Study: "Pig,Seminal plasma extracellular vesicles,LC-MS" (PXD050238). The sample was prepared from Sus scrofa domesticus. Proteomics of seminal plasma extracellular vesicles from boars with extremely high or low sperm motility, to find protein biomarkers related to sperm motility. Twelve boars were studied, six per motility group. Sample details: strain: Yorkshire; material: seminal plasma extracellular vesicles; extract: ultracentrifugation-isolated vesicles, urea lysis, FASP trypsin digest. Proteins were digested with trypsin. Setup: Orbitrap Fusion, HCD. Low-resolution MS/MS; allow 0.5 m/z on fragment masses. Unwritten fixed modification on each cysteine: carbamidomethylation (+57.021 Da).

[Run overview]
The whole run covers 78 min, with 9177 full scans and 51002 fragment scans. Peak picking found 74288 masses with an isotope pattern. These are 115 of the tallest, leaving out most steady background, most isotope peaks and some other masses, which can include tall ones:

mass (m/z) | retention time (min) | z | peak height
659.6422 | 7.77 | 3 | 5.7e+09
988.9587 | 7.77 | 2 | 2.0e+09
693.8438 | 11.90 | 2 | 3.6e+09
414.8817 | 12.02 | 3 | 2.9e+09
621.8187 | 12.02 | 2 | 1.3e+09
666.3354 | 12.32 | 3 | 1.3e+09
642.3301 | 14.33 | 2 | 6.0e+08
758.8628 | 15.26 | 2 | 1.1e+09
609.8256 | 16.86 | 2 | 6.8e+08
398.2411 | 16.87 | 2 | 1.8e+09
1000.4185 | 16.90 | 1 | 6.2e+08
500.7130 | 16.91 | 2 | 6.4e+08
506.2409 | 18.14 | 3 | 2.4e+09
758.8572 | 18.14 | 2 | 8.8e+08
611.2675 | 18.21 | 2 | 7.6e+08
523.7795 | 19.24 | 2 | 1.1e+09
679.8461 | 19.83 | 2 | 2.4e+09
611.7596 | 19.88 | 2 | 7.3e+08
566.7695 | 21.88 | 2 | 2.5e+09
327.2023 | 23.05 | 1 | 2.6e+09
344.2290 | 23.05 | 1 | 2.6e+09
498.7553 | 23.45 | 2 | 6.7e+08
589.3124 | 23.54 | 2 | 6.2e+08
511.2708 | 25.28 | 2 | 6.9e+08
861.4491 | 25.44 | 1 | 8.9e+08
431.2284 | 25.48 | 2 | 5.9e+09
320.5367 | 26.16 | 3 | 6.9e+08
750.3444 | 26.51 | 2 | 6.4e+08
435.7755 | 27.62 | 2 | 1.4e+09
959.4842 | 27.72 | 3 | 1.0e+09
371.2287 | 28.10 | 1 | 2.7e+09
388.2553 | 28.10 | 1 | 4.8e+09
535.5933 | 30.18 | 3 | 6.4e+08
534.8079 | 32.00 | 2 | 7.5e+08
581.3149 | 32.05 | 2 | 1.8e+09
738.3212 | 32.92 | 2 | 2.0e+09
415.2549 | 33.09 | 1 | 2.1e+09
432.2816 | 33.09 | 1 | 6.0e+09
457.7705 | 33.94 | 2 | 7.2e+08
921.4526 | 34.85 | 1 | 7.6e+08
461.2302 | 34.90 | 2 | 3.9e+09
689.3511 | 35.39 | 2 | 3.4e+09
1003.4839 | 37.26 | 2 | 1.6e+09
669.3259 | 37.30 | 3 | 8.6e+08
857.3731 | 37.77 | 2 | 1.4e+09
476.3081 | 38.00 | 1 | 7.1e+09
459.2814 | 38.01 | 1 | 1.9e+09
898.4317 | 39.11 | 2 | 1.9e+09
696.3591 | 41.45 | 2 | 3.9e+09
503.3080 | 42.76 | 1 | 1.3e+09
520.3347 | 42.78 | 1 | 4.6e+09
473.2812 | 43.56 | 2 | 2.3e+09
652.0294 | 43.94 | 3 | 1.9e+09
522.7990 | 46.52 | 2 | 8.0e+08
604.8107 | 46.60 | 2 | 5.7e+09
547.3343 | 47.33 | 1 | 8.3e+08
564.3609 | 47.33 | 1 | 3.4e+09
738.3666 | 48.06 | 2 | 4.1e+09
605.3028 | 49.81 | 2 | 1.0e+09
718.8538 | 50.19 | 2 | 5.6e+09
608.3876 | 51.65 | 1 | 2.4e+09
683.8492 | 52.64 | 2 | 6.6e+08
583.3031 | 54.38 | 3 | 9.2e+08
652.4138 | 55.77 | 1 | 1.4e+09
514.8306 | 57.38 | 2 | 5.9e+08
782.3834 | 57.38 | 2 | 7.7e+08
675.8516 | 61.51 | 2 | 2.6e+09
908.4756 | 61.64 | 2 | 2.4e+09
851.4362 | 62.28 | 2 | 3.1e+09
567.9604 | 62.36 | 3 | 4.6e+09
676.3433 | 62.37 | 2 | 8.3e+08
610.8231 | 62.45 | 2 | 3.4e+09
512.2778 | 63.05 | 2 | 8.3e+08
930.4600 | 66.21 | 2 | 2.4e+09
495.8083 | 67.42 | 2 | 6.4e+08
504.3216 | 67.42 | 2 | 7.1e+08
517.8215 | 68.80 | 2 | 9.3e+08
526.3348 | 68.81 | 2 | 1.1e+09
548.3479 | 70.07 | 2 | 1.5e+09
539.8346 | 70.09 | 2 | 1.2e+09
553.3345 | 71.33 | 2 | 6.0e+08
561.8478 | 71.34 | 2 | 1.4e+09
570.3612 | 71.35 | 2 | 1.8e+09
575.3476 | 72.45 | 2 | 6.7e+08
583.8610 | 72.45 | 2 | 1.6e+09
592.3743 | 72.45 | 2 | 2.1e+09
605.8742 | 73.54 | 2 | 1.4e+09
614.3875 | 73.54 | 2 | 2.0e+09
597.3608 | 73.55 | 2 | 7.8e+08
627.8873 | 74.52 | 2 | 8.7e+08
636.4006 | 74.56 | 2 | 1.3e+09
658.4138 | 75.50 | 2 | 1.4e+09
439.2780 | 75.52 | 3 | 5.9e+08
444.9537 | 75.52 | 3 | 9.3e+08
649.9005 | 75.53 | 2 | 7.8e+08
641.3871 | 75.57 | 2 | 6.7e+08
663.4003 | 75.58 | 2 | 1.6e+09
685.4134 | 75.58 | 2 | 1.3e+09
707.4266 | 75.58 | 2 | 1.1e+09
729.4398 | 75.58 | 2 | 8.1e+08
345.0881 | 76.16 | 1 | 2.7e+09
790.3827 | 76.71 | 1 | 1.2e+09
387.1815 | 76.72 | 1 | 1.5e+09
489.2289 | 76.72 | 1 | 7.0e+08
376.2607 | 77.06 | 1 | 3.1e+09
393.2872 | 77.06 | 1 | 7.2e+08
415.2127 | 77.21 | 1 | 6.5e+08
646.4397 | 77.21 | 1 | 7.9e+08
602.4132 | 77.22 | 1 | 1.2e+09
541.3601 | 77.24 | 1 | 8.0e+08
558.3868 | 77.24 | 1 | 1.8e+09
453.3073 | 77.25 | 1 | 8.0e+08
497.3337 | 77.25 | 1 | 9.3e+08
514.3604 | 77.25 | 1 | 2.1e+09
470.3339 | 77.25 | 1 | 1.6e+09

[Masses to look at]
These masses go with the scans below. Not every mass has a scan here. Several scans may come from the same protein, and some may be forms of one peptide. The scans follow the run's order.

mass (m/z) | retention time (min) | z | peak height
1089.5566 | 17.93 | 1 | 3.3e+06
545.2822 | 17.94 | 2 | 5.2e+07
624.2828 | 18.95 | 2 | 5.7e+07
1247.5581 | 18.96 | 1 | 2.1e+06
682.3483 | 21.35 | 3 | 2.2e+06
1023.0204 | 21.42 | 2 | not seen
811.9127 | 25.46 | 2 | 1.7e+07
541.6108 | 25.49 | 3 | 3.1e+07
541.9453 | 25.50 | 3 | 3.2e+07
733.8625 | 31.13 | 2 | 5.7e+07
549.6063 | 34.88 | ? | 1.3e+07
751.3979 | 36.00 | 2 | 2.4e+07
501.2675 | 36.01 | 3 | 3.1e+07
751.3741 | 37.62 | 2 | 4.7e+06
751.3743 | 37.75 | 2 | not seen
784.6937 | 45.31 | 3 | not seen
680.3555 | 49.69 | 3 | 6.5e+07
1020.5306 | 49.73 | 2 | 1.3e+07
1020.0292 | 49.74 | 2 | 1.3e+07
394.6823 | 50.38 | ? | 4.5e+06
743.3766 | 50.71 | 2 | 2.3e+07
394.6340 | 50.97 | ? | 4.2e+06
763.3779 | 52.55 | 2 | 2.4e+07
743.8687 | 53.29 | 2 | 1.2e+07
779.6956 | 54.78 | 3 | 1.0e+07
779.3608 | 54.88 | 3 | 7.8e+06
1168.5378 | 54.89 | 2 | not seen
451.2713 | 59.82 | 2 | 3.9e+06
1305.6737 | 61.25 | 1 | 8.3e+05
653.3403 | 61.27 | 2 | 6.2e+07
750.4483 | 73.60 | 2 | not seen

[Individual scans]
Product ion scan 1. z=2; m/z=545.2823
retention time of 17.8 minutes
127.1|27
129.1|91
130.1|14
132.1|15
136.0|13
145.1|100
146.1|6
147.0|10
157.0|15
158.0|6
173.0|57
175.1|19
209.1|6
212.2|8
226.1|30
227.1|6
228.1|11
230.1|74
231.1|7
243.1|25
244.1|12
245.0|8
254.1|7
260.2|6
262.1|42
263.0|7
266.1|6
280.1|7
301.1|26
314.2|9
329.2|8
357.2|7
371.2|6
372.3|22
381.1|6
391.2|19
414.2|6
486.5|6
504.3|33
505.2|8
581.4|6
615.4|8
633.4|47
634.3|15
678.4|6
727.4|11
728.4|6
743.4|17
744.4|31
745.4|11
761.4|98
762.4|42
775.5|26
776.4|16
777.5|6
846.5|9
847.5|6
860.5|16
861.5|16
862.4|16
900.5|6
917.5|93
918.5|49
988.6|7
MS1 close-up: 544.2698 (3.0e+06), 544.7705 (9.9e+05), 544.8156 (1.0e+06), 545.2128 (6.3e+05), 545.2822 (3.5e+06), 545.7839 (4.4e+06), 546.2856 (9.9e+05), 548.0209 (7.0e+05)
Peak assignments: 175.1 [y1+], 262.1 [y2+], 391.2 [y3+], 504.3 [y4+], 633.4 [y5+], 761.4 [y6+], 381.1 [y6++], 860.5 [y7+], 917.5 [y8+], 988.6 [y9+], 173.0 [b2+], 230.1 [b3+], 329.2 [b4+], 157.0 [y1-H2O+], 615.4 [y5-H2O+], 743.4 [y6-H2O+], 744.4 [y6-NH3+], 372.3 [y6-H2O++], 900.5 [y8-NH3+], 212.2 [b3-H2O+], 145.1 [a2+], 301.1 [a4+], 505.2 [y4+ isotope], 634.3 [y5+ isotope], 745.4 [y6-NH3+ isotope], 762.4 [y6+ isotope], 918.5 [y8+ isotope]
Interpretation: TAGVQELESR
Confidence: 0.99
Lower-ranked matches: -
Protein: Cation-transporting ATPase (A0A8D1GKN6)

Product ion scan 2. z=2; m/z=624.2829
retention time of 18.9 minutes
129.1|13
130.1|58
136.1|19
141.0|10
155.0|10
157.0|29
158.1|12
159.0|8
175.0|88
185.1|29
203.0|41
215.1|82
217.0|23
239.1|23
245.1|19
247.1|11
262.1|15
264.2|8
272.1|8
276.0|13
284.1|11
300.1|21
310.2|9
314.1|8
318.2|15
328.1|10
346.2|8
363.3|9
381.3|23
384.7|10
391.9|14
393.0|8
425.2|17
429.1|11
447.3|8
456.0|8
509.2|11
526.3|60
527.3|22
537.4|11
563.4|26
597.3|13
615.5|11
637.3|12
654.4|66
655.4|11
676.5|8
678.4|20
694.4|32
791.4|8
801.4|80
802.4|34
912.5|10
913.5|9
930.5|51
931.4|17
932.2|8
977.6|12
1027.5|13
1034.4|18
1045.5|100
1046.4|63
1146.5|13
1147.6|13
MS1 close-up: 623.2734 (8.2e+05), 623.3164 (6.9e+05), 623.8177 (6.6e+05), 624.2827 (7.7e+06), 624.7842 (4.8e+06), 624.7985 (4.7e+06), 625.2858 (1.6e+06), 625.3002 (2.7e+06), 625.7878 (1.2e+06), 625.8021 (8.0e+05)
Peak assignments: 262.1 [y2+], 425.2 [y3+], 526.3 [y4+], 654.4 [y5+], 801.4 [y6+], 930.5 [y7+], 1045.5 [y8+], 1146.5 [y9+], 203.0 [b2+], 318.2 [b3+], 447.3 [b4+], 637.3 [y5-NH3+], 1027.5 [y8-H2O+], 185.1 [b2-H2O+], 300.1 [b3-H2O+], 175.0 [y1+ or a2+], 615.5 [p-H2O++], 136.1 [imm Y], 527.3 [y4+ isotope], 655.4 [y5+ isotope], 802.4 [y6+ isotope], 931.4 [y7+ isotope], 1046.4 [y8+ isotope]
Interpretation: TTDEFQTYSR
Confidence: 0.99
Lower-ranked matches: -
Protein: Cation-transporting ATPase (A0A8D1GKN6)

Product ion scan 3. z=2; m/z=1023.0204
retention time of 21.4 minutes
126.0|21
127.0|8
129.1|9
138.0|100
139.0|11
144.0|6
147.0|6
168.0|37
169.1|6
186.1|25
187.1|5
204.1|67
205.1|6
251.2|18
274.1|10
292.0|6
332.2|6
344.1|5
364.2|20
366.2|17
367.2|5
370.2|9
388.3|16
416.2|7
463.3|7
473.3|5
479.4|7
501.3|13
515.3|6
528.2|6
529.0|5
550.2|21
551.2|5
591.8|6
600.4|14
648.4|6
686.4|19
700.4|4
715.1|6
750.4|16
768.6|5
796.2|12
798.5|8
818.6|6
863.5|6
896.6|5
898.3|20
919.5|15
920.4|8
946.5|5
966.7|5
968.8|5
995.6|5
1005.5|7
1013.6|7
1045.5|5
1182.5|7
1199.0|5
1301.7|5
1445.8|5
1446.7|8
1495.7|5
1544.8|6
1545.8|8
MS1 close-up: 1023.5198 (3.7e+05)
Peak assignments: 147.0 [y1+], 204.1 [y2+], 364.2 [y3+], 463.3 [y4+], 550.2 [y5+], 750.4 [y7+], 863.5 [y8+], 1445.8 [y13+], 1544.8 [y14+], 898.3 [y16++], 966.7 [y17++], 251.2 [b2+], 388.3 [b3+], 501.3 [b4+], 600.4 [b5+], 1182.5 [b10+], 591.8 [b10++], 1495.7 [b13+], 129.1 [y1-H2O+], 186.1 [y2-H2O+], 370.2 [b3-H2O+], 798.5 [b7-H2O+], 473.3 [a4+], 551.2 [y5+ isotope]
Interpretation: LHHLVESHNN(+0.98)ITVSVCGK
Confidence: 0.65
Lower-ranked matches: LHHLVESHN(+0.98)NITVSVCGK [0.30]
Protein: Cation-transporting ATPase (A0A8D1GKN6)

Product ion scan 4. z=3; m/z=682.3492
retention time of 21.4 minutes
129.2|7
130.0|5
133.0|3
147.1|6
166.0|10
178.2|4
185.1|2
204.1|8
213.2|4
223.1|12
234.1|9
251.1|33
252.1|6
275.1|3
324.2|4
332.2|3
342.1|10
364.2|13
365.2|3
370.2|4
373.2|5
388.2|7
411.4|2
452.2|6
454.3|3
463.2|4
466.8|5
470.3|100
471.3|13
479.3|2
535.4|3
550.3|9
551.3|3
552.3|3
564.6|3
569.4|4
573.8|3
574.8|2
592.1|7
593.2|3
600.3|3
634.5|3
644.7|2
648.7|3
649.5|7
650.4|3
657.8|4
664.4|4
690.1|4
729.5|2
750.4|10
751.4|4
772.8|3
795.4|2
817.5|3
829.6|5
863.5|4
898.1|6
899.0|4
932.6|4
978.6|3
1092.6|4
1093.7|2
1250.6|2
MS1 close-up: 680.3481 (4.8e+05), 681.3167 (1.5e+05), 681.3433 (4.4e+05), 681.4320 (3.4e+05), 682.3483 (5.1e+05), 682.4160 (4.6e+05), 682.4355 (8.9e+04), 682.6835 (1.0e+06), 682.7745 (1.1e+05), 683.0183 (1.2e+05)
Peak assignments: 147.1 [y1+], 204.1 [y2+], 364.2 [y3+], 463.2 [y4+], 550.3 [y5+], 649.5 [y6+], 750.4 [y7+], 863.5 [y8+], 978.6 [y9+], 1092.6 [y10+], 772.8 [y14++], 829.6 [y15++], 898.1 [y16++], 251.1 [b2+], 388.2 [b3+], 600.3 [b5+], 729.5 [b6+], 234.1 [b2-NH3+], 370.2 [b3-H2O+], 223.1 [a2+], 551.3 [y5+ isotope], 650.4 [y6+ isotope], 751.4 [y7+ isotope], 1093.7 [y10+ isotope]
Interpretation: LHHLVESHNN(+0.98)ITVSVCGK
Confidence: 0.85
Lower-ranked matches: LHHLVESHN(+0.98)NITVSVCGK [0.15]
Protein: Cation-transporting ATPase (A0A8D1GKN6)

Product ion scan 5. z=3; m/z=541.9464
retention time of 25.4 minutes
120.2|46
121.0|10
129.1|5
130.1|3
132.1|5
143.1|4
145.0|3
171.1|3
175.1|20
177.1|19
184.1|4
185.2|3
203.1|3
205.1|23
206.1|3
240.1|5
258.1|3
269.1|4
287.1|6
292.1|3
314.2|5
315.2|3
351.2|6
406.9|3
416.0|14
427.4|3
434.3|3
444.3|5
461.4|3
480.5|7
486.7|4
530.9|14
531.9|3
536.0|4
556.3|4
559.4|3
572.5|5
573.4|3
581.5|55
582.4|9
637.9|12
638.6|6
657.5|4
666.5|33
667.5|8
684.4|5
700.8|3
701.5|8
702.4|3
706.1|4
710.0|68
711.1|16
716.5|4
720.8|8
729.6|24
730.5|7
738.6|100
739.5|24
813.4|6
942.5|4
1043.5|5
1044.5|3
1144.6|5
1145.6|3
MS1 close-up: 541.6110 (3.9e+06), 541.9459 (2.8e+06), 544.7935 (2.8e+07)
Peak assignments: 175.1 [y1+], 416.0 [y6++], 480.5 [y7++], 530.9 [y8++], 581.5 [y9++], 666.5 [y11++], 710.0 [y12++], 738.6 [y13++], 205.1 [b2+], 292.1 [b3+], 314.2 [y2-NH3+], 556.3 [y4-NH3+], 684.4 [y5-NH3+], 813.4 [y6-NH3+], 729.6 [y13-H2O++], 177.1 [a2+], 637.9 [y10++ or b12-H2O++], 120.2 [imm F]
Interpretation: FGSGLTTEEQEIRR picked at isotope +1
Confidence: 0.99
Lower-ranked matches: -
Protein: Cation-transporting ATPase (A0A8D1GKN6)

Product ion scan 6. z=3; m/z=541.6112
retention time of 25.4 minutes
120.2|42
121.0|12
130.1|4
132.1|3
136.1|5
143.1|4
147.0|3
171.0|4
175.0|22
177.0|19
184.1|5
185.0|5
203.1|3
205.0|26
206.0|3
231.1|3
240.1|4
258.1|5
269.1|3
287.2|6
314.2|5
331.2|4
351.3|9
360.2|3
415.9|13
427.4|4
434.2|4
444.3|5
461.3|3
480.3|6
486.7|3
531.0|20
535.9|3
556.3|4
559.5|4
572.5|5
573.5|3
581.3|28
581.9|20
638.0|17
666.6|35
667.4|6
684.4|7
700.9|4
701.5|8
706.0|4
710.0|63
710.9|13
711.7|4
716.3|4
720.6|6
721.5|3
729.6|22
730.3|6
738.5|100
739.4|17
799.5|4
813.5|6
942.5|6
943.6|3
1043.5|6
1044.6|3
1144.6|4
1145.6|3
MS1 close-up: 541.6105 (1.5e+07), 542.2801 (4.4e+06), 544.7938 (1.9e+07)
Peak assignments: 175.0 [y1+], 701.5 [y5+], 351.3 [y5++], 415.9 [y6++], 480.3 [y7++], 531.0 [y8++], 666.6 [y11++], 710.0 [y12++], 738.5 [y13++], 205.0 [b2+], 556.3 [y4-NH3+], 684.4 [y5-NH3+], 813.5 [y6-NH3+], 729.6 [y13-H2O++], 177.0 [a2+], 581.3 [y9++ or b11-H2O++], 638.0 [y10++ or b12-H2O++], 120.2 [imm F]
Interpretation: FGSGLTTEEQEIRR
Confidence: 0.99
Lower-ranked matches: -
Protein: Cation-transporting ATPase (A0A8D1GKN6)

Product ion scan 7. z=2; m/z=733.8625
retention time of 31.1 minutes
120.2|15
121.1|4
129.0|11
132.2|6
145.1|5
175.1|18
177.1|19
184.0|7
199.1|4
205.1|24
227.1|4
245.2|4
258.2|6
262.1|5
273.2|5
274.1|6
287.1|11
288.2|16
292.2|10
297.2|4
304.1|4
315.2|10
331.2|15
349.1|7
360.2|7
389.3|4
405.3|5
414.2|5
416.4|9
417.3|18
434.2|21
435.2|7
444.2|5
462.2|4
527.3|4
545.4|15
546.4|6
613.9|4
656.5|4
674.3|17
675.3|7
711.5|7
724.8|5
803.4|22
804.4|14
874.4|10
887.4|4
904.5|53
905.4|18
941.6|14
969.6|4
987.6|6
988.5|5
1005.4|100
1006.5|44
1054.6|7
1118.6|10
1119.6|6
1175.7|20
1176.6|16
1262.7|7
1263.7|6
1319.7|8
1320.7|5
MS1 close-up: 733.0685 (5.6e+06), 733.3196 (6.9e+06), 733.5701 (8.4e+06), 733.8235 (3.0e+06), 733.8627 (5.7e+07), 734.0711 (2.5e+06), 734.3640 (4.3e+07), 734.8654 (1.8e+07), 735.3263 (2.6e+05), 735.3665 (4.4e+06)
Relative to scan 6, the neutral mass is about 156.10 Da lighter. Recurring here: that scan's b2+ and y1+. Shifted by that mass: scan 6's y5+ to 545.4 (y4+ here).
Peak assignments: 175.1 [y1+], 288.2 [y2+], 417.3 [y3+], 545.4 [y4+], 674.3 [y5+], 803.4 [y6+], 904.5 [y7+], 1005.4 [y8+], 1118.6 [y9+], 1175.7 [y10+], 1262.7 [y11+], 1319.7 [y12+], 205.1 [b2+], 292.2 [b3+], 349.1 [b4+], 462.2 [b5+], 527.3 [y4-H2O+], 887.4 [y7-NH3+], 987.6 [y8-H2O+], 274.1 [b3-H2O+], 331.2 [b4-H2O+], 444.2 [b5-H2O+], 177.1 [a2+], 434.2 [a5+], 724.8 [p-H2O++], 546.4 [y4+ isotope], 675.3 [y5+ isotope], 804.4 [y6+ isotope], 905.4 [y7+ isotope], 1006.5 [y8+ isotope], 1119.6 [y9+ isotope], 1176.6 [y10+ isotope], 1263.7 [y11+ isotope], 1320.7 [y12+ isotope]
Interpretation: FGSGLTTEEQEIR
Confidence: 0.99
Lower-ranked matches: -
Protein: Cation-transporting ATPase (A0A8D1GKN6)

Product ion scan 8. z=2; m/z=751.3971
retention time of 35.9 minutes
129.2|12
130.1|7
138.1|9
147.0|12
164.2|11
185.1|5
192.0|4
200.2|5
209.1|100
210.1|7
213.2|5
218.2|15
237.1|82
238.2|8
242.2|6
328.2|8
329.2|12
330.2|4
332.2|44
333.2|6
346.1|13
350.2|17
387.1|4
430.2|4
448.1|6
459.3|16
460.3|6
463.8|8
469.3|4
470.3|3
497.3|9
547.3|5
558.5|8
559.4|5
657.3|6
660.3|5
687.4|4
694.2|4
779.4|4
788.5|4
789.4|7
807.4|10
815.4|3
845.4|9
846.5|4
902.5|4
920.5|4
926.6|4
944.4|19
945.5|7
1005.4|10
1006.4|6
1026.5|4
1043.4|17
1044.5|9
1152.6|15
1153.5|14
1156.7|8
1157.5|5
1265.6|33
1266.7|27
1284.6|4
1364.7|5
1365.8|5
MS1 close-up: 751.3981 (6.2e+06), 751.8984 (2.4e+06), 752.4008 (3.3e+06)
Peak assignments: 147.0 [y1+], 218.2 [y2+], 346.1 [y3+], 459.3 [y4+], 687.4 [y6+], 788.5 [y7+], 845.4 [y8+], 1005.4 [y9+], 1152.6 [y10+], 1265.6 [y11+], 1364.7 [y12+], 237.1 [b2+], 350.2 [b3+], 497.3 [b4+], 657.3 [b5+], 815.4 [b7+], 944.4 [b8+], 1043.4 [b9+], 1156.7 [b10+], 1284.6 [b11+], 129.2 [y1-H2O+], 200.2 [y2-H2O+], 328.2 [y3-H2O+], 329.2 [y3-NH3+], 332.2 [b3-H2O+], 1026.5 [b9-NH3+], 209.1 [a2+], 469.3 [a4+], 460.3 [y4+ isotope], 846.5 [y8+ isotope], 945.5 [b8+ isotope], 1006.4 [y9+ isotope], 1044.5 [b9+ isotope], 1157.5 [b10+ isotope], 1266.7 [y11+ isotope], 1365.8 [y12+ isotope]
Interpretation: HVLFCGTEVIQAK
Confidence: 0.99
Lower-ranked matches: -
Protein: Cation-transporting ATPase (A0A8D1GKN6)

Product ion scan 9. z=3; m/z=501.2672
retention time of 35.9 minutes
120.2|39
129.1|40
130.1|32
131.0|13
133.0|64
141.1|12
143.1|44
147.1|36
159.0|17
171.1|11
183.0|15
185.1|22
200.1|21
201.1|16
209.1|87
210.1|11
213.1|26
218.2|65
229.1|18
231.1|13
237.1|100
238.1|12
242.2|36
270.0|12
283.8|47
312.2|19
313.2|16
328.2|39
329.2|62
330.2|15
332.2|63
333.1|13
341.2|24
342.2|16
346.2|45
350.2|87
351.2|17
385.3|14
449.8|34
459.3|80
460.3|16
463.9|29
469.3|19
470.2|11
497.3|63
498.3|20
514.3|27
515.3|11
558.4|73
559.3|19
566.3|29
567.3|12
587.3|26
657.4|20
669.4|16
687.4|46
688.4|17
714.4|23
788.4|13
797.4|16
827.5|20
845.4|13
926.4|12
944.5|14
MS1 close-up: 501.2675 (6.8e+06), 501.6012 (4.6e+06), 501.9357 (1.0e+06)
Same neutral mass as scan 8, at another charge and at about the same time. Recurring here: scan 8's b8+, y1+, y2+, y3+, y4+, y6+, y7+ and y8+.
Peak assignments: 147.1 [y1+], 218.2 [y2+], 346.2 [y3+], 459.3 [y4+], 558.4 [y5+], 687.4 [y6+], 788.4 [y7+], 845.4 [y8+], 237.1 [b2+], 350.2 [b3+], 497.3 [b4+], 657.4 [b5+], 329.2 [b5++], 714.4 [b6+], 944.5 [b8+], 129.1 [y1-H2O+], 200.1 [y2-H2O+], 328.2 [y3-H2O+], 827.5 [y8-H2O+], 332.2 [b3-H2O+], 797.4 [b7-H2O+], 926.4 [b8-H2O+], 463.9 [b8-H2O++], 209.1 [a2+], 469.3 [a4+], 669.4 [b12-H2O++ or y6-H2O+], 120.2 [imm F], 351.2 [b3+ isotope], 460.3 [y4+ isotope], 498.3 [b4+ isotope], 559.3 [y5+ isotope], 688.4 [y6+ isotope]
Interpretation: HVLFCGTEVIQAK
Confidence: 0.99
Lower-ranked matches: -
Protein: Cation-transporting ATPase (A0A8D1GKN6)

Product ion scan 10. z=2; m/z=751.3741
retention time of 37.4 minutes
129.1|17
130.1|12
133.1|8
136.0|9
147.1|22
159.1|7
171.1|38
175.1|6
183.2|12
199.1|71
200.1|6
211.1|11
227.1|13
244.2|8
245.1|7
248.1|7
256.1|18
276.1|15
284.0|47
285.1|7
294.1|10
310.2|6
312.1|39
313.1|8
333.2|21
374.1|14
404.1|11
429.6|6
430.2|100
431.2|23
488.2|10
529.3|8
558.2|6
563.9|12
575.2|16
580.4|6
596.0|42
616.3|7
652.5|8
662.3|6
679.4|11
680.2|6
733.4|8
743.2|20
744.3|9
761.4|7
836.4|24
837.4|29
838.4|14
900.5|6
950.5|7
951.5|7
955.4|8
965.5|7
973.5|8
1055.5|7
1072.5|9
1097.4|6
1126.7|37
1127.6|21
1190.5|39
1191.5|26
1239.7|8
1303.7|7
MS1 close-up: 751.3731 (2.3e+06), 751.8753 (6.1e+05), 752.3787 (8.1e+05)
Peak assignments: 147.1 [y1+], 333.2 [y2+], 430.2 [y3+], 529.3 [y4+], 616.3 [y5+], 1190.5 [y10+], 596.0 [y10++], 1303.7 [y11+], 652.5 [y11++], 199.1 [b2+], 312.1 [b3+], 973.5 [b9+], 1072.5 [b10+], 129.1 [y1-H2O+], 294.1 [b3-H2O+], 955.4 [b9-H2O+], 1055.5 [b10-NH3+], 171.1 [a2+], 284.0 [a3+], 159.1 [imm W], 431.2 [y3+ isotope], 1191.5 [y10+ isotope]
Interpretation: TPLPEM(+15.99)NSSVPWK
Confidence: 0.99
Lower-ranked matches: -
Protein: Cation-transporting ATPase (A0A8D1GKN6)

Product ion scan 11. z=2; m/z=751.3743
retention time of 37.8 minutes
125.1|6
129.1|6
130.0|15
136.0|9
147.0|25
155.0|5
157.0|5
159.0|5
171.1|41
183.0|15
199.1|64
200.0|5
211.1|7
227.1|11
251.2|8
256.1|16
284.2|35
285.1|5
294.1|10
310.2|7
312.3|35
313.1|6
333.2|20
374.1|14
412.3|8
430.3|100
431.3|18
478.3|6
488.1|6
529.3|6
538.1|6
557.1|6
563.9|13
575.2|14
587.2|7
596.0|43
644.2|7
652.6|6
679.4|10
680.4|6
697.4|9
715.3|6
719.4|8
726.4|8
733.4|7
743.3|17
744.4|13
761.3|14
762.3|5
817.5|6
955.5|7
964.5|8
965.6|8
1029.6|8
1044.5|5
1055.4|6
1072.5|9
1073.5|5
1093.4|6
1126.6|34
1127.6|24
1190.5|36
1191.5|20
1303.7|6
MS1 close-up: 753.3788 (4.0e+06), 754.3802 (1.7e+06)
Same precursor as scan 10 and at about the same time. Recurring here: scan 10's b10+, y1+, y2+, y3+, y4+, y10+, y10++ and y11+.
Peak assignments: 147.0 [y1+], 333.2 [y2+], 430.3 [y3+], 529.3 [y4+], 817.5 [y7+], 964.5 [y8+], 1093.4 [y9+], 1190.5 [y10+], 596.0 [y10++], 1303.7 [y11+], 199.1 [b2+], 312.3 [b3+], 1072.5 [b10+], 129.1 [y1-H2O+], 130.0 [y1-NH3+], 412.3 [y3-H2O+], 294.1 [b3-H2O+], 955.5 [b9-H2O+], 1055.4 [b10-NH3+], 171.1 [a2+], 284.2 [a3+], 1044.5 [a10+], 743.3 [p-NH3++], 159.0 [imm W], 431.3 [y3+ isotope], 1073.5 [b10+ isotope], 1191.5 [y10+ isotope]
Interpretation: TPLPEM(+15.99)NSSVPWK
Confidence: 0.99
Lower-ranked matches: -
Protein: Cation-transporting ATPase (A0A8D1GKN6)

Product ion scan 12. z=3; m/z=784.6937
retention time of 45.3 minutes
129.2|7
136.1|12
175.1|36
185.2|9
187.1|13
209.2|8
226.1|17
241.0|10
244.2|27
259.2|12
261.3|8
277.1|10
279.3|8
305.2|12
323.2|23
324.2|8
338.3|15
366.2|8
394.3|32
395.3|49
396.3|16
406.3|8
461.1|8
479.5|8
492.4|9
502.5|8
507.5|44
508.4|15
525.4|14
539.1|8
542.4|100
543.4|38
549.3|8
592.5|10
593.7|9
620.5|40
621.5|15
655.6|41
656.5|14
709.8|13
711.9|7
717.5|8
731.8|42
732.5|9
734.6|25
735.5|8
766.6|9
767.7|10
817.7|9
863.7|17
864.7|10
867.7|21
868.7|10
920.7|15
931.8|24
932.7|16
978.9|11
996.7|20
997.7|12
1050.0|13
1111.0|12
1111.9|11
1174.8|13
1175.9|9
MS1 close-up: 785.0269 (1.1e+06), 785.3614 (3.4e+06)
Peak assignments: 175.1 [y1+], 338.3 [y2+], 395.3 [y3+], 542.4 [y4+], 655.6 [y5+], 931.8 [y7+], 1174.8 [y9+], 323.2 [b3+], 394.3 [b4+], 507.5 [b5+], 620.5 [b6+], 734.6 [b7+], 863.7 [b8+], 920.7 [b9+], 461.1 [b9++], 766.6 [y6-H2O+], 305.2 [b3-H2O+], 366.2 [a4+], 592.5 [a6+], 525.4 [b10++ or y4-NH3+], 136.1 [imm Y], 396.3 [y3+ isotope], 508.4 [b5+ isotope], 543.4 [y4+ isotope], 621.5 [b6+ isotope], 656.5 [y5+ isotope], 735.5 [b7+ isotope], 864.7 [b8+ isotope], 932.7 [y7+ isotope], 1175.9 [y9+ isotope]
Interpretation: GQHALLNEGEENEM(+15.99)EIFGYR
Confidence: 0.99
Lower-ranked matches: -
Protein: Cation-transporting ATPase (A0A8D1GKN6)

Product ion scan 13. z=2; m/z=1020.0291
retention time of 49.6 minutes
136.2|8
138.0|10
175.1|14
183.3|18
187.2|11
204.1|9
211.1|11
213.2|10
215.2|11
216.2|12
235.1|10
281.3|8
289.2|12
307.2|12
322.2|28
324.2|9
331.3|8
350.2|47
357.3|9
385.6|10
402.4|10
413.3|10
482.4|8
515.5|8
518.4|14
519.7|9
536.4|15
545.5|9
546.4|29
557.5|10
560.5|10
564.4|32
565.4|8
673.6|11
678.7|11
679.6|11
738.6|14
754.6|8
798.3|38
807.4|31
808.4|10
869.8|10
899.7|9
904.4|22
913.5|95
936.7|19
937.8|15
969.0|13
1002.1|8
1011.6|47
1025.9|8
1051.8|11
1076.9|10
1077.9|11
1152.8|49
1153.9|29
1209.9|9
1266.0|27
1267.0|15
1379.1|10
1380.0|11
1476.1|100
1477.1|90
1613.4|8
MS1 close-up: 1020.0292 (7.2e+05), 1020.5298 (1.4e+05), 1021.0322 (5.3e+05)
Peak assignments: 175.1 [y1+], 289.2 [y2+], 402.4 [y3+], 515.5 [y4+], 678.7 [y5+], 936.7 [y7+], 1051.8 [y8+], 1152.8 [y9+], 1266.0 [y10+], 1379.1 [y11+], 1476.1 [y12+], 738.6 [y12++], 215.2 [b2+], 564.4 [b5+], 798.3 [y13-H2O++], 546.4 [b5-H2O+], 869.8 [b8-H2O+], 187.2 [a2+], 536.4 [a5+], 807.4 [y13++ or y6+], 136.2 [imm Y], 565.4 [b5+ isotope], 1153.9 [y9+ isotope], 1267.0 [y10+ isotope], 1477.1 [y12+ isotope]
Interpretation: LTPDHPLITDEEYIINR
Confidence: 0.99
Lower-ranked matches: -
Protein: Cation-transporting ATPase (A0A8D1GKN6)

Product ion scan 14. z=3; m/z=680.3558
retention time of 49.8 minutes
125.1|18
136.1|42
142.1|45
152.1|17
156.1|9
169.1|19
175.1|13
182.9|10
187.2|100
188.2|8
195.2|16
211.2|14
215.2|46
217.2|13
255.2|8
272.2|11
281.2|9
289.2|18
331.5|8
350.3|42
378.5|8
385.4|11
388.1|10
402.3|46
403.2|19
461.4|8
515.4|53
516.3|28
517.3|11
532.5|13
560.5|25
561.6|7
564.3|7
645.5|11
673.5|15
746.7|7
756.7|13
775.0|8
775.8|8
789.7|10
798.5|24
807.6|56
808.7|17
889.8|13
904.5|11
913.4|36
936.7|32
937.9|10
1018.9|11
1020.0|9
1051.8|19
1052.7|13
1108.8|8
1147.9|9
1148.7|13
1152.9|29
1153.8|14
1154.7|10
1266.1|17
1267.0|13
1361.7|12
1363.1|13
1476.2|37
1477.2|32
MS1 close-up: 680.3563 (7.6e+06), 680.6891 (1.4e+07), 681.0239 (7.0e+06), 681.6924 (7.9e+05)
Same neutral mass as scan 13, at another charge and at about the same time. Recurring here: scan 13's y2+, y3+, y4+, y7+, y8+, y9+, y10+ and y12+.
Peak assignments: 289.2 [y2+], 402.3 [y3+], 515.4 [y4+], 807.6 [y6+], 936.7 [y7+], 1051.8 [y8+], 1152.9 [y9+], 1266.1 [y10+], 1476.2 [y12+], 913.4 [y15++], 215.2 [b2+], 564.3 [b5+], 331.5 [b6++], 388.1 [b7++], 1361.7 [b12+], 385.4 [y3-NH3+], 756.7 [b7-H2O+], 187.2 [a2+], 746.7 [a7+], 136.1 [imm Y], 808.7 [y6+ isotope], 937.9 [y7+ isotope], 1052.7 [y8+ isotope], 1153.8 [y9+ isotope], 1267.0 [y10+ isotope], 1477.2 [y12+ isotope]
Interpretation: LTPDHPLITDEEYIINR
Confidence: 0.99
Lower-ranked matches: -
Protein: Cation-transporting ATPase (A0A8D1GKN6)

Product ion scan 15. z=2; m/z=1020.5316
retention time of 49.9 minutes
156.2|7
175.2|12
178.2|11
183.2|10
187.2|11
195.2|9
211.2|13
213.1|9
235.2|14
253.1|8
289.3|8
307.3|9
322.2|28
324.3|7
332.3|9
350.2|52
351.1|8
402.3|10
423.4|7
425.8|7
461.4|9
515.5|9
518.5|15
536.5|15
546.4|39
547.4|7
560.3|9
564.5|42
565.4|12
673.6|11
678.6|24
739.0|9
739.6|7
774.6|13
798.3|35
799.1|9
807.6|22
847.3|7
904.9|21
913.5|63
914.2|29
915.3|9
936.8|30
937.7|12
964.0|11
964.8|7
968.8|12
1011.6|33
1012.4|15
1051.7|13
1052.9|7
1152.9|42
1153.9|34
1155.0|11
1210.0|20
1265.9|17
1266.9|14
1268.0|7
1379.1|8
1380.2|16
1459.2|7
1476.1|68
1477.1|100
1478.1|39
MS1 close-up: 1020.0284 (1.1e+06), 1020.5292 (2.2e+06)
Peak assignments: 175.2 [y1+], 289.3 [y2+], 402.3 [y3+], 515.5 [y4+], 678.6 [y5+], 807.6 [y6+], 936.8 [y7+], 1051.7 [y8+], 1152.9 [y9+], 1265.9 [y10+], 1379.1 [y11+], 1476.1 [y12+], 564.5 [b5+], 774.6 [b7+], 1459.2 [y12-NH3+], 798.3 [y13-H2O++], 546.4 [b5-H2O+], 187.2 [a2+], 536.5 [a5+], 547.4 [b5-H2O+ isotope], 565.4 [b5+ isotope], 937.7 [y7+ isotope], 1052.9 [y8+ isotope], 1153.9 [y9+ isotope], 1266.9 [y10+ isotope]
Interpretation: LTPDHPLITDEEYIINR picked at isotope +1
Confidence: 0.98
Lower-ranked matches: -
Protein: Cation-transporting ATPase (A0A8D1GKN6)

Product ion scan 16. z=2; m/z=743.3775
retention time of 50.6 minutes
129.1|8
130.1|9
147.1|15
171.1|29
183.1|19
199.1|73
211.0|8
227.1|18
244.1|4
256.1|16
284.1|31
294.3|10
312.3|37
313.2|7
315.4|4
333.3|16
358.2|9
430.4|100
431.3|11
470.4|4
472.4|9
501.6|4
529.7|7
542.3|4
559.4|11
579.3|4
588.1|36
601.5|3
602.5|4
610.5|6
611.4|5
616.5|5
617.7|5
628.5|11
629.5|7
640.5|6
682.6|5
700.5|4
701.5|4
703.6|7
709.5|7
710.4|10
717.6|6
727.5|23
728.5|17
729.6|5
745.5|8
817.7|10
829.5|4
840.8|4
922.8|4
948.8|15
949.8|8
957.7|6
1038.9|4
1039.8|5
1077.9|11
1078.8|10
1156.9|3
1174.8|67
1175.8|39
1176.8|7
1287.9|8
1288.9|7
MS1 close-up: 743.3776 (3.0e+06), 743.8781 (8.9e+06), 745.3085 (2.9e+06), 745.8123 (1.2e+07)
Against scan 10, the neutral mass is about 15.99 Da lighter. Recurring here: scan 10's b2+, b3+, y1+, y2+, y3+ and y5+. Shifted by that mass, divided by the ion's charge: scan 10's b9+ to 957.7, y10+ to 1174.8, y10++ to 588.1, y11+ to 1287.9.
Peak assignments: 147.1 [y1+], 333.3 [y2+], 430.4 [y3+], 616.5 [y5+], 703.6 [y6+], 817.7 [y7+], 948.8 [y8+], 1077.9 [y9+], 1174.8 [y10+], 588.1 [y10++], 1287.9 [y11+], 199.1 [b2+], 312.3 [b3+], 957.7 [b9+], 129.1 [y1-H2O+], 315.4 [y2-H2O+], 294.3 [b3-H2O+], 1039.8 [b10-NH3+], 171.1 [a2+], 284.1 [a3+], 431.3 [y3+ isotope], 949.8 [y8+ isotope], 1078.8 [y9+ isotope], 1175.8 [y10+ isotope], 1288.9 [y11+ isotope]
Interpretation: TPLPEMNSSVPWK
Confidence: 0.99
Lower-ranked matches: -
Protein: Cation-transporting ATPase (A0A8D1GKN6)

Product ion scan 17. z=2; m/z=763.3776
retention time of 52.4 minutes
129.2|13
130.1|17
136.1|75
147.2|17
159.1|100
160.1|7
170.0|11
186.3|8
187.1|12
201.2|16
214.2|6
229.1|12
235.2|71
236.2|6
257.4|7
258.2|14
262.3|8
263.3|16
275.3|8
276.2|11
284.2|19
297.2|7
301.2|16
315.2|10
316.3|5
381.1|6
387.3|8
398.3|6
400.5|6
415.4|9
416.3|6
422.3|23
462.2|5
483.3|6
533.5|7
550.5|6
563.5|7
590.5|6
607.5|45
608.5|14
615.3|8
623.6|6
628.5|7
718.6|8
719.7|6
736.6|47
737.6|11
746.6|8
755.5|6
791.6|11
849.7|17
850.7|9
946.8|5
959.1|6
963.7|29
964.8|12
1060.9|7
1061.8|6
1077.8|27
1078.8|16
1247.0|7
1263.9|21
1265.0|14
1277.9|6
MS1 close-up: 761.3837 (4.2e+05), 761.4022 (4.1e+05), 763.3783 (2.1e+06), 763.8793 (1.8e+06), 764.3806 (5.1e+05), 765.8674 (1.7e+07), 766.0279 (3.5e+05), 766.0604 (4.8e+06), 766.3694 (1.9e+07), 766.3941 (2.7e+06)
Peak assignments: 147.2 [y1+], 275.3 [y2+], 422.3 [y3+], 550.5 [y4+], 607.5 [y5+], 736.6 [y6+], 849.7 [y7+], 963.7 [y8+], 1077.8 [y9+], 1263.9 [y10+], 263.3 [b2+], 563.5 [b4+], 257.4 [y2-H2O+], 258.2 [y2-NH3+], 533.5 [y4-NH3+], 590.5 [y5-NH3+], 718.6 [y6-H2O+], 946.8 [y8-NH3+], 1060.9 [y9-NH3+], 235.2 [a2+], 159.1 [imm W], 608.5 [y5+ isotope], 737.6 [y6+ isotope], 850.7 [y7+ isotope], 964.8 [y8+ isotope], 1078.8 [y9+ isotope], 1265.0 [y10+ isotope]
Interpretation: YVWNNLEGQFQK
Confidence: 0.99
Lower-ranked matches: -
Protein: Cation-transporting ATPase (A0A8D1GKN6)

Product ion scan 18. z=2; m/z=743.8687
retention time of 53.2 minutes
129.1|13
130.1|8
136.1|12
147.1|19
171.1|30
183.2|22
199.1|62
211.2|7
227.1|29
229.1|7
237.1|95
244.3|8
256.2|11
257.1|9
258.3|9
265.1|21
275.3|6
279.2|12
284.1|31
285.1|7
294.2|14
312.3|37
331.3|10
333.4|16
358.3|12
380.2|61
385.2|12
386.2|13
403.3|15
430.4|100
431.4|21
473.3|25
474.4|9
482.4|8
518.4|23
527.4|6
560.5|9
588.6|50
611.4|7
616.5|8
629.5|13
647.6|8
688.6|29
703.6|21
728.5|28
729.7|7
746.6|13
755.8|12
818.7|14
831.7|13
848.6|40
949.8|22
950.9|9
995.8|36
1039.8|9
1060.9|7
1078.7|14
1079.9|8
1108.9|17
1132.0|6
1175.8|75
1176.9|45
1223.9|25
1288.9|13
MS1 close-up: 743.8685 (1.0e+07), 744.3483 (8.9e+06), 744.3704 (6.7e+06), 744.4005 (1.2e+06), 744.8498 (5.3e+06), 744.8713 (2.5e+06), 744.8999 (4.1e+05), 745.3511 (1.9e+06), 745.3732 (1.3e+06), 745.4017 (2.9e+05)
Relative to scan 16, the neutral mass is about 0.98 Da heavier. Shared peaks include scan 16's b2+, b3+, y1+, y2+, y3+, y5+, y6+ and y10++.
Peak assignments: 147.1 [y1+], 333.4 [y2+], 430.4 [y3+], 616.5 [y5+], 703.6 [y6+], 818.7 [y7+], 949.8 [y8+], 1078.7 [y9+], 1175.8 [y10+], 588.6 [y10++], 1288.9 [y11+], 199.1 [b2+], 312.3 [b3+], 294.2 [b3-H2O+], 171.1 [a2+], 284.1 [a3+], 431.4 [y3+ isotope], 950.9 [y8+ isotope], 1079.9 [y9+ isotope], 1176.9 [y10+ isotope]
Interpretation: TPLPEMN(+0.98)SSVPWK
Confidence: 0.98
Lower-ranked matches: -
Protein: Cation-transporting ATPase (A0A8D1GKN6)

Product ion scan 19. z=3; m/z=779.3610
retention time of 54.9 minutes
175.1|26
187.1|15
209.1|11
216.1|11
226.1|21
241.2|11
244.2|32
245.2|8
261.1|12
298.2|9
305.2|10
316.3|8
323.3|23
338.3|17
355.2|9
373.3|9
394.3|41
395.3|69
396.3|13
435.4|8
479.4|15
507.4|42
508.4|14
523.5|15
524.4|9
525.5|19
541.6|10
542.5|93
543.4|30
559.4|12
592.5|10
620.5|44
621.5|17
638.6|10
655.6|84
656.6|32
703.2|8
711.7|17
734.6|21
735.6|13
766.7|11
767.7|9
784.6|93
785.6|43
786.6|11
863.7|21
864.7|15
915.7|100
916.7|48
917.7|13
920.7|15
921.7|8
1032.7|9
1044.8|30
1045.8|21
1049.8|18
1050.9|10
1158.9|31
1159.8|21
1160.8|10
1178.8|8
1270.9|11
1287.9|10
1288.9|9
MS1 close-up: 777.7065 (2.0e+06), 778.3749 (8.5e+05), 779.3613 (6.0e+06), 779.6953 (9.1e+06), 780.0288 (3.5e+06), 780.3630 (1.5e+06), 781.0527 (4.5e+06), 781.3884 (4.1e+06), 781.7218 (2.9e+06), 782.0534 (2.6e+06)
Relative to scan 12, the neutral mass is about 16.00 Da lighter. The peaks in common include that scan's b7+, b8+, b9+, y1+, y2+, y3+, y4+ and y5+. Moved by the same mass: that scan's y9+ to 1158.9.
Peak assignments: 175.1 [y1+], 338.3 [y2+], 395.3 [y3+], 542.5 [y4+], 655.6 [y5+], 784.6 [y6+], 1044.8 [y8+], 1158.9 [y9+], 1287.9 [y10+], 323.3 [b3+], 394.3 [b4+], 507.4 [b5+], 620.5 [b6+], 734.6 [b7+], 863.7 [b8+], 920.7 [b9+], 1049.8 [b10+], 1178.8 [b11+], 711.7 [b13++], 766.7 [y6-H2O+], 592.5 [a6+], 525.5 [b10++ or y4-NH3+], 915.7 [y7+ or y15++], 396.3 [y3+ isotope], 508.4 [b5+ isotope], 543.4 [y4+ isotope], 621.5 [b6+ isotope], 656.6 [y5+ isotope], 735.6 [b7+ isotope], 785.6 [y6+ isotope], 864.7 [b8+ isotope], 921.7 [b9+ isotope], 1045.8 [y8+ isotope], 1050.9 [b10+ isotope], 1159.8 [y9+ isotope], 1288.9 [y10+ isotope]
Interpretation: GQHALLNEGEENEMEIFGYR
Confidence: 0.99
Lower-ranked matches: -
Protein: Cation-transporting ATPase (A0A8D1GKN6)

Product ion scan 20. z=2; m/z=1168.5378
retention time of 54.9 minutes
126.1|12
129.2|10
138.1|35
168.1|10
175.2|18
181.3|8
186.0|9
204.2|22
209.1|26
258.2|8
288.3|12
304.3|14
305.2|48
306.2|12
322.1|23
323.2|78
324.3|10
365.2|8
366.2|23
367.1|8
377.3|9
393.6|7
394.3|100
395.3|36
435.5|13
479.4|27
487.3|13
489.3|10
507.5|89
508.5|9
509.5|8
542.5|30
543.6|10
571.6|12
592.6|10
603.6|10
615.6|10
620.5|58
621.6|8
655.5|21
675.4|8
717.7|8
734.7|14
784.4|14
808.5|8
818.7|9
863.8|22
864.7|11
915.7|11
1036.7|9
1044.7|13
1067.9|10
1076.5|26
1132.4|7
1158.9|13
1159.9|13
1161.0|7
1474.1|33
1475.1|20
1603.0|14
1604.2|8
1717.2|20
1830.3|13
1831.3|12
Same neutral mass as scan 19, in a different charge state and at about the same time. The peaks in common include that scan's b7+, b8+, y1+, y4+, y5+, y6+, y8+ and y9+.
Peak assignments: 175.2 [y1+], 542.5 [y4+], 655.5 [y5+], 784.4 [y6+], 1044.7 [y8+], 1158.9 [y9+], 1474.1 [y12+], 1603.0 [y13+], 323.2 [b3+], 394.3 [b4+], 507.5 [b5+], 620.5 [b6+], 734.7 [b7+], 863.8 [b8+], 168.1 [b2-H2O+], 305.2 [b3-H2O+], 489.3 [b5-H2O+], 603.6 [b6-NH3+], 717.7 [b7-NH3+], 366.2 [a4+], 479.4 [a5+], 592.6 [a6+], 377.3 [b4-NH3+ or y3-H2O+], 915.7 [y7+ or y15++], 508.5 [b5+ isotope], 543.6 [y4+ isotope], 621.6 [b6+ isotope], 864.7 [b8+ isotope], 1475.1 [y12+ isotope], 1604.2 [y13+ isotope]
Interpretation: GQHALLNEGEENEMEIFGYR
Confidence: 0.99
Lower-ranked matches: -
Protein: Cation-transporting ATPase (A0A8D1GKN6)

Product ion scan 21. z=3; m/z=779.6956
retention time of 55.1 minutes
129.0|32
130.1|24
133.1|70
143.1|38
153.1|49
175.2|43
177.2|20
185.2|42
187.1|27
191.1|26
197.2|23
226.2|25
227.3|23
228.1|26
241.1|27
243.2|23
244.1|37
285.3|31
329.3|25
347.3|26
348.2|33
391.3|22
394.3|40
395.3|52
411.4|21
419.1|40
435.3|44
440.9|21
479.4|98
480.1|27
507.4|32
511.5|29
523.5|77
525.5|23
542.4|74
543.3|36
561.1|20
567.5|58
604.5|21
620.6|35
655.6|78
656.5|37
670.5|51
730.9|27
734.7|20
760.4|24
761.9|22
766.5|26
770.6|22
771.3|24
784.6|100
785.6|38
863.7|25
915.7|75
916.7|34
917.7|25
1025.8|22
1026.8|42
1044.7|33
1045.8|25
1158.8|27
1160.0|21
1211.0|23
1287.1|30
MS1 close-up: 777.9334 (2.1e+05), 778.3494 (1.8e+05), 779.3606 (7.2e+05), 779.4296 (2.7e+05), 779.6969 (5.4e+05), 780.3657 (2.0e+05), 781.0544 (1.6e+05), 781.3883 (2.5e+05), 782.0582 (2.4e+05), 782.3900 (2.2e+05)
Peak assignments: 175.2 [y1+], 395.3 [y3+], 542.4 [y4+], 655.6 [y5+], 784.6 [y6+], 1044.7 [y8+], 1158.8 [y9+], 394.3 [b4+], 507.4 [b5+], 620.6 [b6+], 734.7 [b7+], 863.7 [b8+], 766.5 [y6-H2O+], 525.5 [b10++ or y4-NH3+], 915.7 [y7+ or y15++], 543.3 [y4+ isotope], 656.5 [y5+ isotope], 785.6 [y6+ isotope], 1045.8 [y8+ isotope], 1160.0 [y9+ isotope]
Interpretation: GQHALLNEGEENEMEIFGYR picked at isotope +1
Confidence: 0.99
Lower-ranked matches: -
Protein: Cation-transporting ATPase (A0A8D1GKN6)

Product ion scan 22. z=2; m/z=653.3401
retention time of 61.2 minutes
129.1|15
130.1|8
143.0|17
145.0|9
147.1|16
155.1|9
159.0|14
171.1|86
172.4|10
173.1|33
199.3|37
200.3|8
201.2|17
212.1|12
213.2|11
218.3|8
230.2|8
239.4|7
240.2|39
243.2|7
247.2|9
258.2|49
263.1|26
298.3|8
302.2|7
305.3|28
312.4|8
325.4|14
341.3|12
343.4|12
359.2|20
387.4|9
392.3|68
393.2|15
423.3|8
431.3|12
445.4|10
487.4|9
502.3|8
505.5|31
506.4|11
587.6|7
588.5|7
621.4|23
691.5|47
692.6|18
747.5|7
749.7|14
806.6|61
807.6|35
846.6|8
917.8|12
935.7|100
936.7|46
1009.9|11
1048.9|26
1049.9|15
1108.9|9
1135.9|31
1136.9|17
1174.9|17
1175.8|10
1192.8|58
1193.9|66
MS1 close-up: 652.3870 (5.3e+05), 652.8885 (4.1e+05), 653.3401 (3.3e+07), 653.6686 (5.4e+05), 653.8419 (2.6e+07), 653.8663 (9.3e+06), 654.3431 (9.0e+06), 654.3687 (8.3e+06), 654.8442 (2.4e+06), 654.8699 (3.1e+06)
Peak assignments: 147.1 [y1+], 218.3 [y2+], 305.3 [y3+], 392.3 [y4+], 505.5 [y5+], 691.5 [y6+], 806.6 [y7+], 935.7 [y8+], 1048.9 [y9+], 1135.9 [y10+], 1192.8 [y11+], 171.1 [b2+], 258.2 [b3+], 487.4 [y5-H2O+], 240.2 [b3-H2O+], 230.2 [a3+], 343.4 [a4+], 587.6 [a6+], 393.2 [y4+ isotope], 506.4 [y5+ isotope], 692.6 [y6+ isotope], 807.6 [y7+ isotope], 936.7 [y8+ isotope], 1049.9 [y9+ isotope], 1136.9 [y10+ isotope]
Interpretation: IGSLEDWLSSAK
Confidence: 0.99
Lower-ranked matches: -
Protein: Cation-transporting ATPase (A0A8D1GKN6)

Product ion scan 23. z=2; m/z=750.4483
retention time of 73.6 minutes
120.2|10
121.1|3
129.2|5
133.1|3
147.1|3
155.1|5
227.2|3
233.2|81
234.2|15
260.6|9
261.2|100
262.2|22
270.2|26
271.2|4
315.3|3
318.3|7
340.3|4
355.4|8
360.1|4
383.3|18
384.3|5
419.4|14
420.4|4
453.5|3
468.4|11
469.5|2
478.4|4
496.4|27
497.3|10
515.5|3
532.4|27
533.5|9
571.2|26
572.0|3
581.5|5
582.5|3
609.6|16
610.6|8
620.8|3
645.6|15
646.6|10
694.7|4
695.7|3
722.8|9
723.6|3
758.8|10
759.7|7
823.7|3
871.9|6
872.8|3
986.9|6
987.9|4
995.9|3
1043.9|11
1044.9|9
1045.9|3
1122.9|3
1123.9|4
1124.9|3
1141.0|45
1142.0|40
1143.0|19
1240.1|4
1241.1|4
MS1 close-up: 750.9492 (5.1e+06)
Peak assignments: 147.1 [y1+], 318.3 [y3+], 419.4 [y4+], 532.4 [y5+], 645.6 [y6+], 758.8 [y7+], 871.9 [y8+], 986.9 [y9+], 1043.9 [y10+], 1141.0 [y11+], 571.2 [y11++], 129.2 [y1-H2O+], 515.5 [y5-NH3+], 1122.9 [y11-H2O+], 1123.9 [y11-NH3+], 496.4 [b5-H2O+], 233.2 [a2+], 261.2 [y2+ or b2+], 420.4 [y4+ isotope], 497.3 [b5-H2O+ isotope], 533.5 [y5+ isotope], 872.8 [y8+ isotope], 987.9 [y9+ isotope], 1044.9 [y10+ isotope], 1124.9 [y11-NH3+ isotope], 1142.0 [y11+ isotope]
Interpretation: FLVPGDLLILTGNK
Confidence: 0.98
Lower-ranked matches: -
Protein: Cation-transporting ATPase (A0A8D1GKN6)

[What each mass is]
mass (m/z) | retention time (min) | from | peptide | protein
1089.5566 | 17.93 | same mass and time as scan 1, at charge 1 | TAGVQELESR | Cation-transporting ATPase (A0A8D1GKN6)
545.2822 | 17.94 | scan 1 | TAGVQELESR | Cation-transporting ATPase (A0A8D1GKN6)
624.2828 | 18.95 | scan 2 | TTDEFQTYSR | Cation-transporting ATPase (A0A8D1GKN6)
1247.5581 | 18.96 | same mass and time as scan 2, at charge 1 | TTDEFQTYSR | Cation-transporting ATPase (A0A8D1GKN6)
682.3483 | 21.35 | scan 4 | LHHLVESHNN(+0.98)ITVSVCGK (site uncertain) | Cation-transporting ATPase (A0A8D1GKN6)
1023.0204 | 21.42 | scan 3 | LHHLVESHNN(+0.98)ITVSVCGK (site uncertain) | Cation-transporting ATPase (A0A8D1GKN6)
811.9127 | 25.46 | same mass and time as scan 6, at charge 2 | FGSGLTTEEQEIRR | Cation-transporting ATPase (A0A8D1GKN6)
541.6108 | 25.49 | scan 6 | FGSGLTTEEQEIRR | Cation-transporting ATPase (A0A8D1GKN6)
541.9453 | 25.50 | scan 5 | FGSGLTTEEQEIRR picked at isotope +1 | Cation-transporting ATPase (A0A8D1GKN6)
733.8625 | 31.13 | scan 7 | FGSGLTTEEQEIR | Cation-transporting ATPase (A0A8D1GKN6)
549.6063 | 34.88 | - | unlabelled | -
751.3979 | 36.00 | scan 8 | HVLFCGTEVIQAK | Cation-transporting ATPase (A0A8D1GKN6)
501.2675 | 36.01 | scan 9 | HVLFCGTEVIQAK | Cation-transporting ATPase (A0A8D1GKN6)
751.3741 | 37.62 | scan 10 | TPLPEM(+15.99)NSSVPWK | Cation-transporting ATPase (A0A8D1GKN6)
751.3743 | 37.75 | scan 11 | TPLPEM(+15.99)NSSVPWK | Cation-transporting ATPase (A0A8D1GKN6)
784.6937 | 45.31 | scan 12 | GQHALLNEGEENEM(+15.99)EIFGYR | Cation-transporting ATPase (A0A8D1GKN6)
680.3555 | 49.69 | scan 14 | LTPDHPLITDEEYIINR | Cation-transporting ATPase (A0A8D1GKN6)
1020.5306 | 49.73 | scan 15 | LTPDHPLITDEEYIINR picked at isotope +1 | Cation-transporting ATPase (A0A8D1GKN6)
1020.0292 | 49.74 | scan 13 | LTPDHPLITDEEYIINR | Cation-transporting ATPase (A0A8D1GKN6)
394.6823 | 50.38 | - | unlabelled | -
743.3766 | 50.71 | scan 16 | TPLPEMNSSVPWK | Cation-transporting ATPase (A0A8D1GKN6)
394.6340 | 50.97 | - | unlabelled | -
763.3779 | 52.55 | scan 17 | YVWNNLEGQFQK | Cation-transporting ATPase (A0A8D1GKN6)
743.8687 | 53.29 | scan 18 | TPLPEMN(+0.98)SSVPWK | Cation-transporting ATPase (A0A8D1GKN6)
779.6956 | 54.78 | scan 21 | GQHALLNEGEENEMEIFGYR picked at isotope +1 | Cation-transporting ATPase (A0A8D1GKN6)
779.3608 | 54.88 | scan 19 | GQHALLNEGEENEMEIFGYR | Cation-transporting ATPase (A0A8D1GKN6)
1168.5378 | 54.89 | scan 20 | GQHALLNEGEENEMEIFGYR | Cation-transporting ATPase (A0A8D1GKN6)
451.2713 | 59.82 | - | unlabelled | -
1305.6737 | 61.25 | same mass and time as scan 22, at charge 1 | IGSLEDWLSSAK | Cation-transporting ATPase (A0A8D1GKN6)
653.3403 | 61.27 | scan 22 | IGSLEDWLSSAK | Cation-transporting ATPase (A0A8D1GKN6)
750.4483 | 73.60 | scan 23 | FLVPGDLLILTGNK | Cation-transporting ATPase (A0A8D1GKN6)

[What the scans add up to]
- Scans 1, 2, 3, 4, 5, 6, 7, 8, 9, 10, 11, 12, 13, 14, 15, 16, 17, 18, 19, 20, 21, 22 and 23: 12 peptides of Cation-transporting ATPase (A0A8D1GKN6). These scans cover residues 8-27, 78-87, 104-120, 139-162, 167-180, 252-293, 324-336 and 346-358 of its 1197 residues.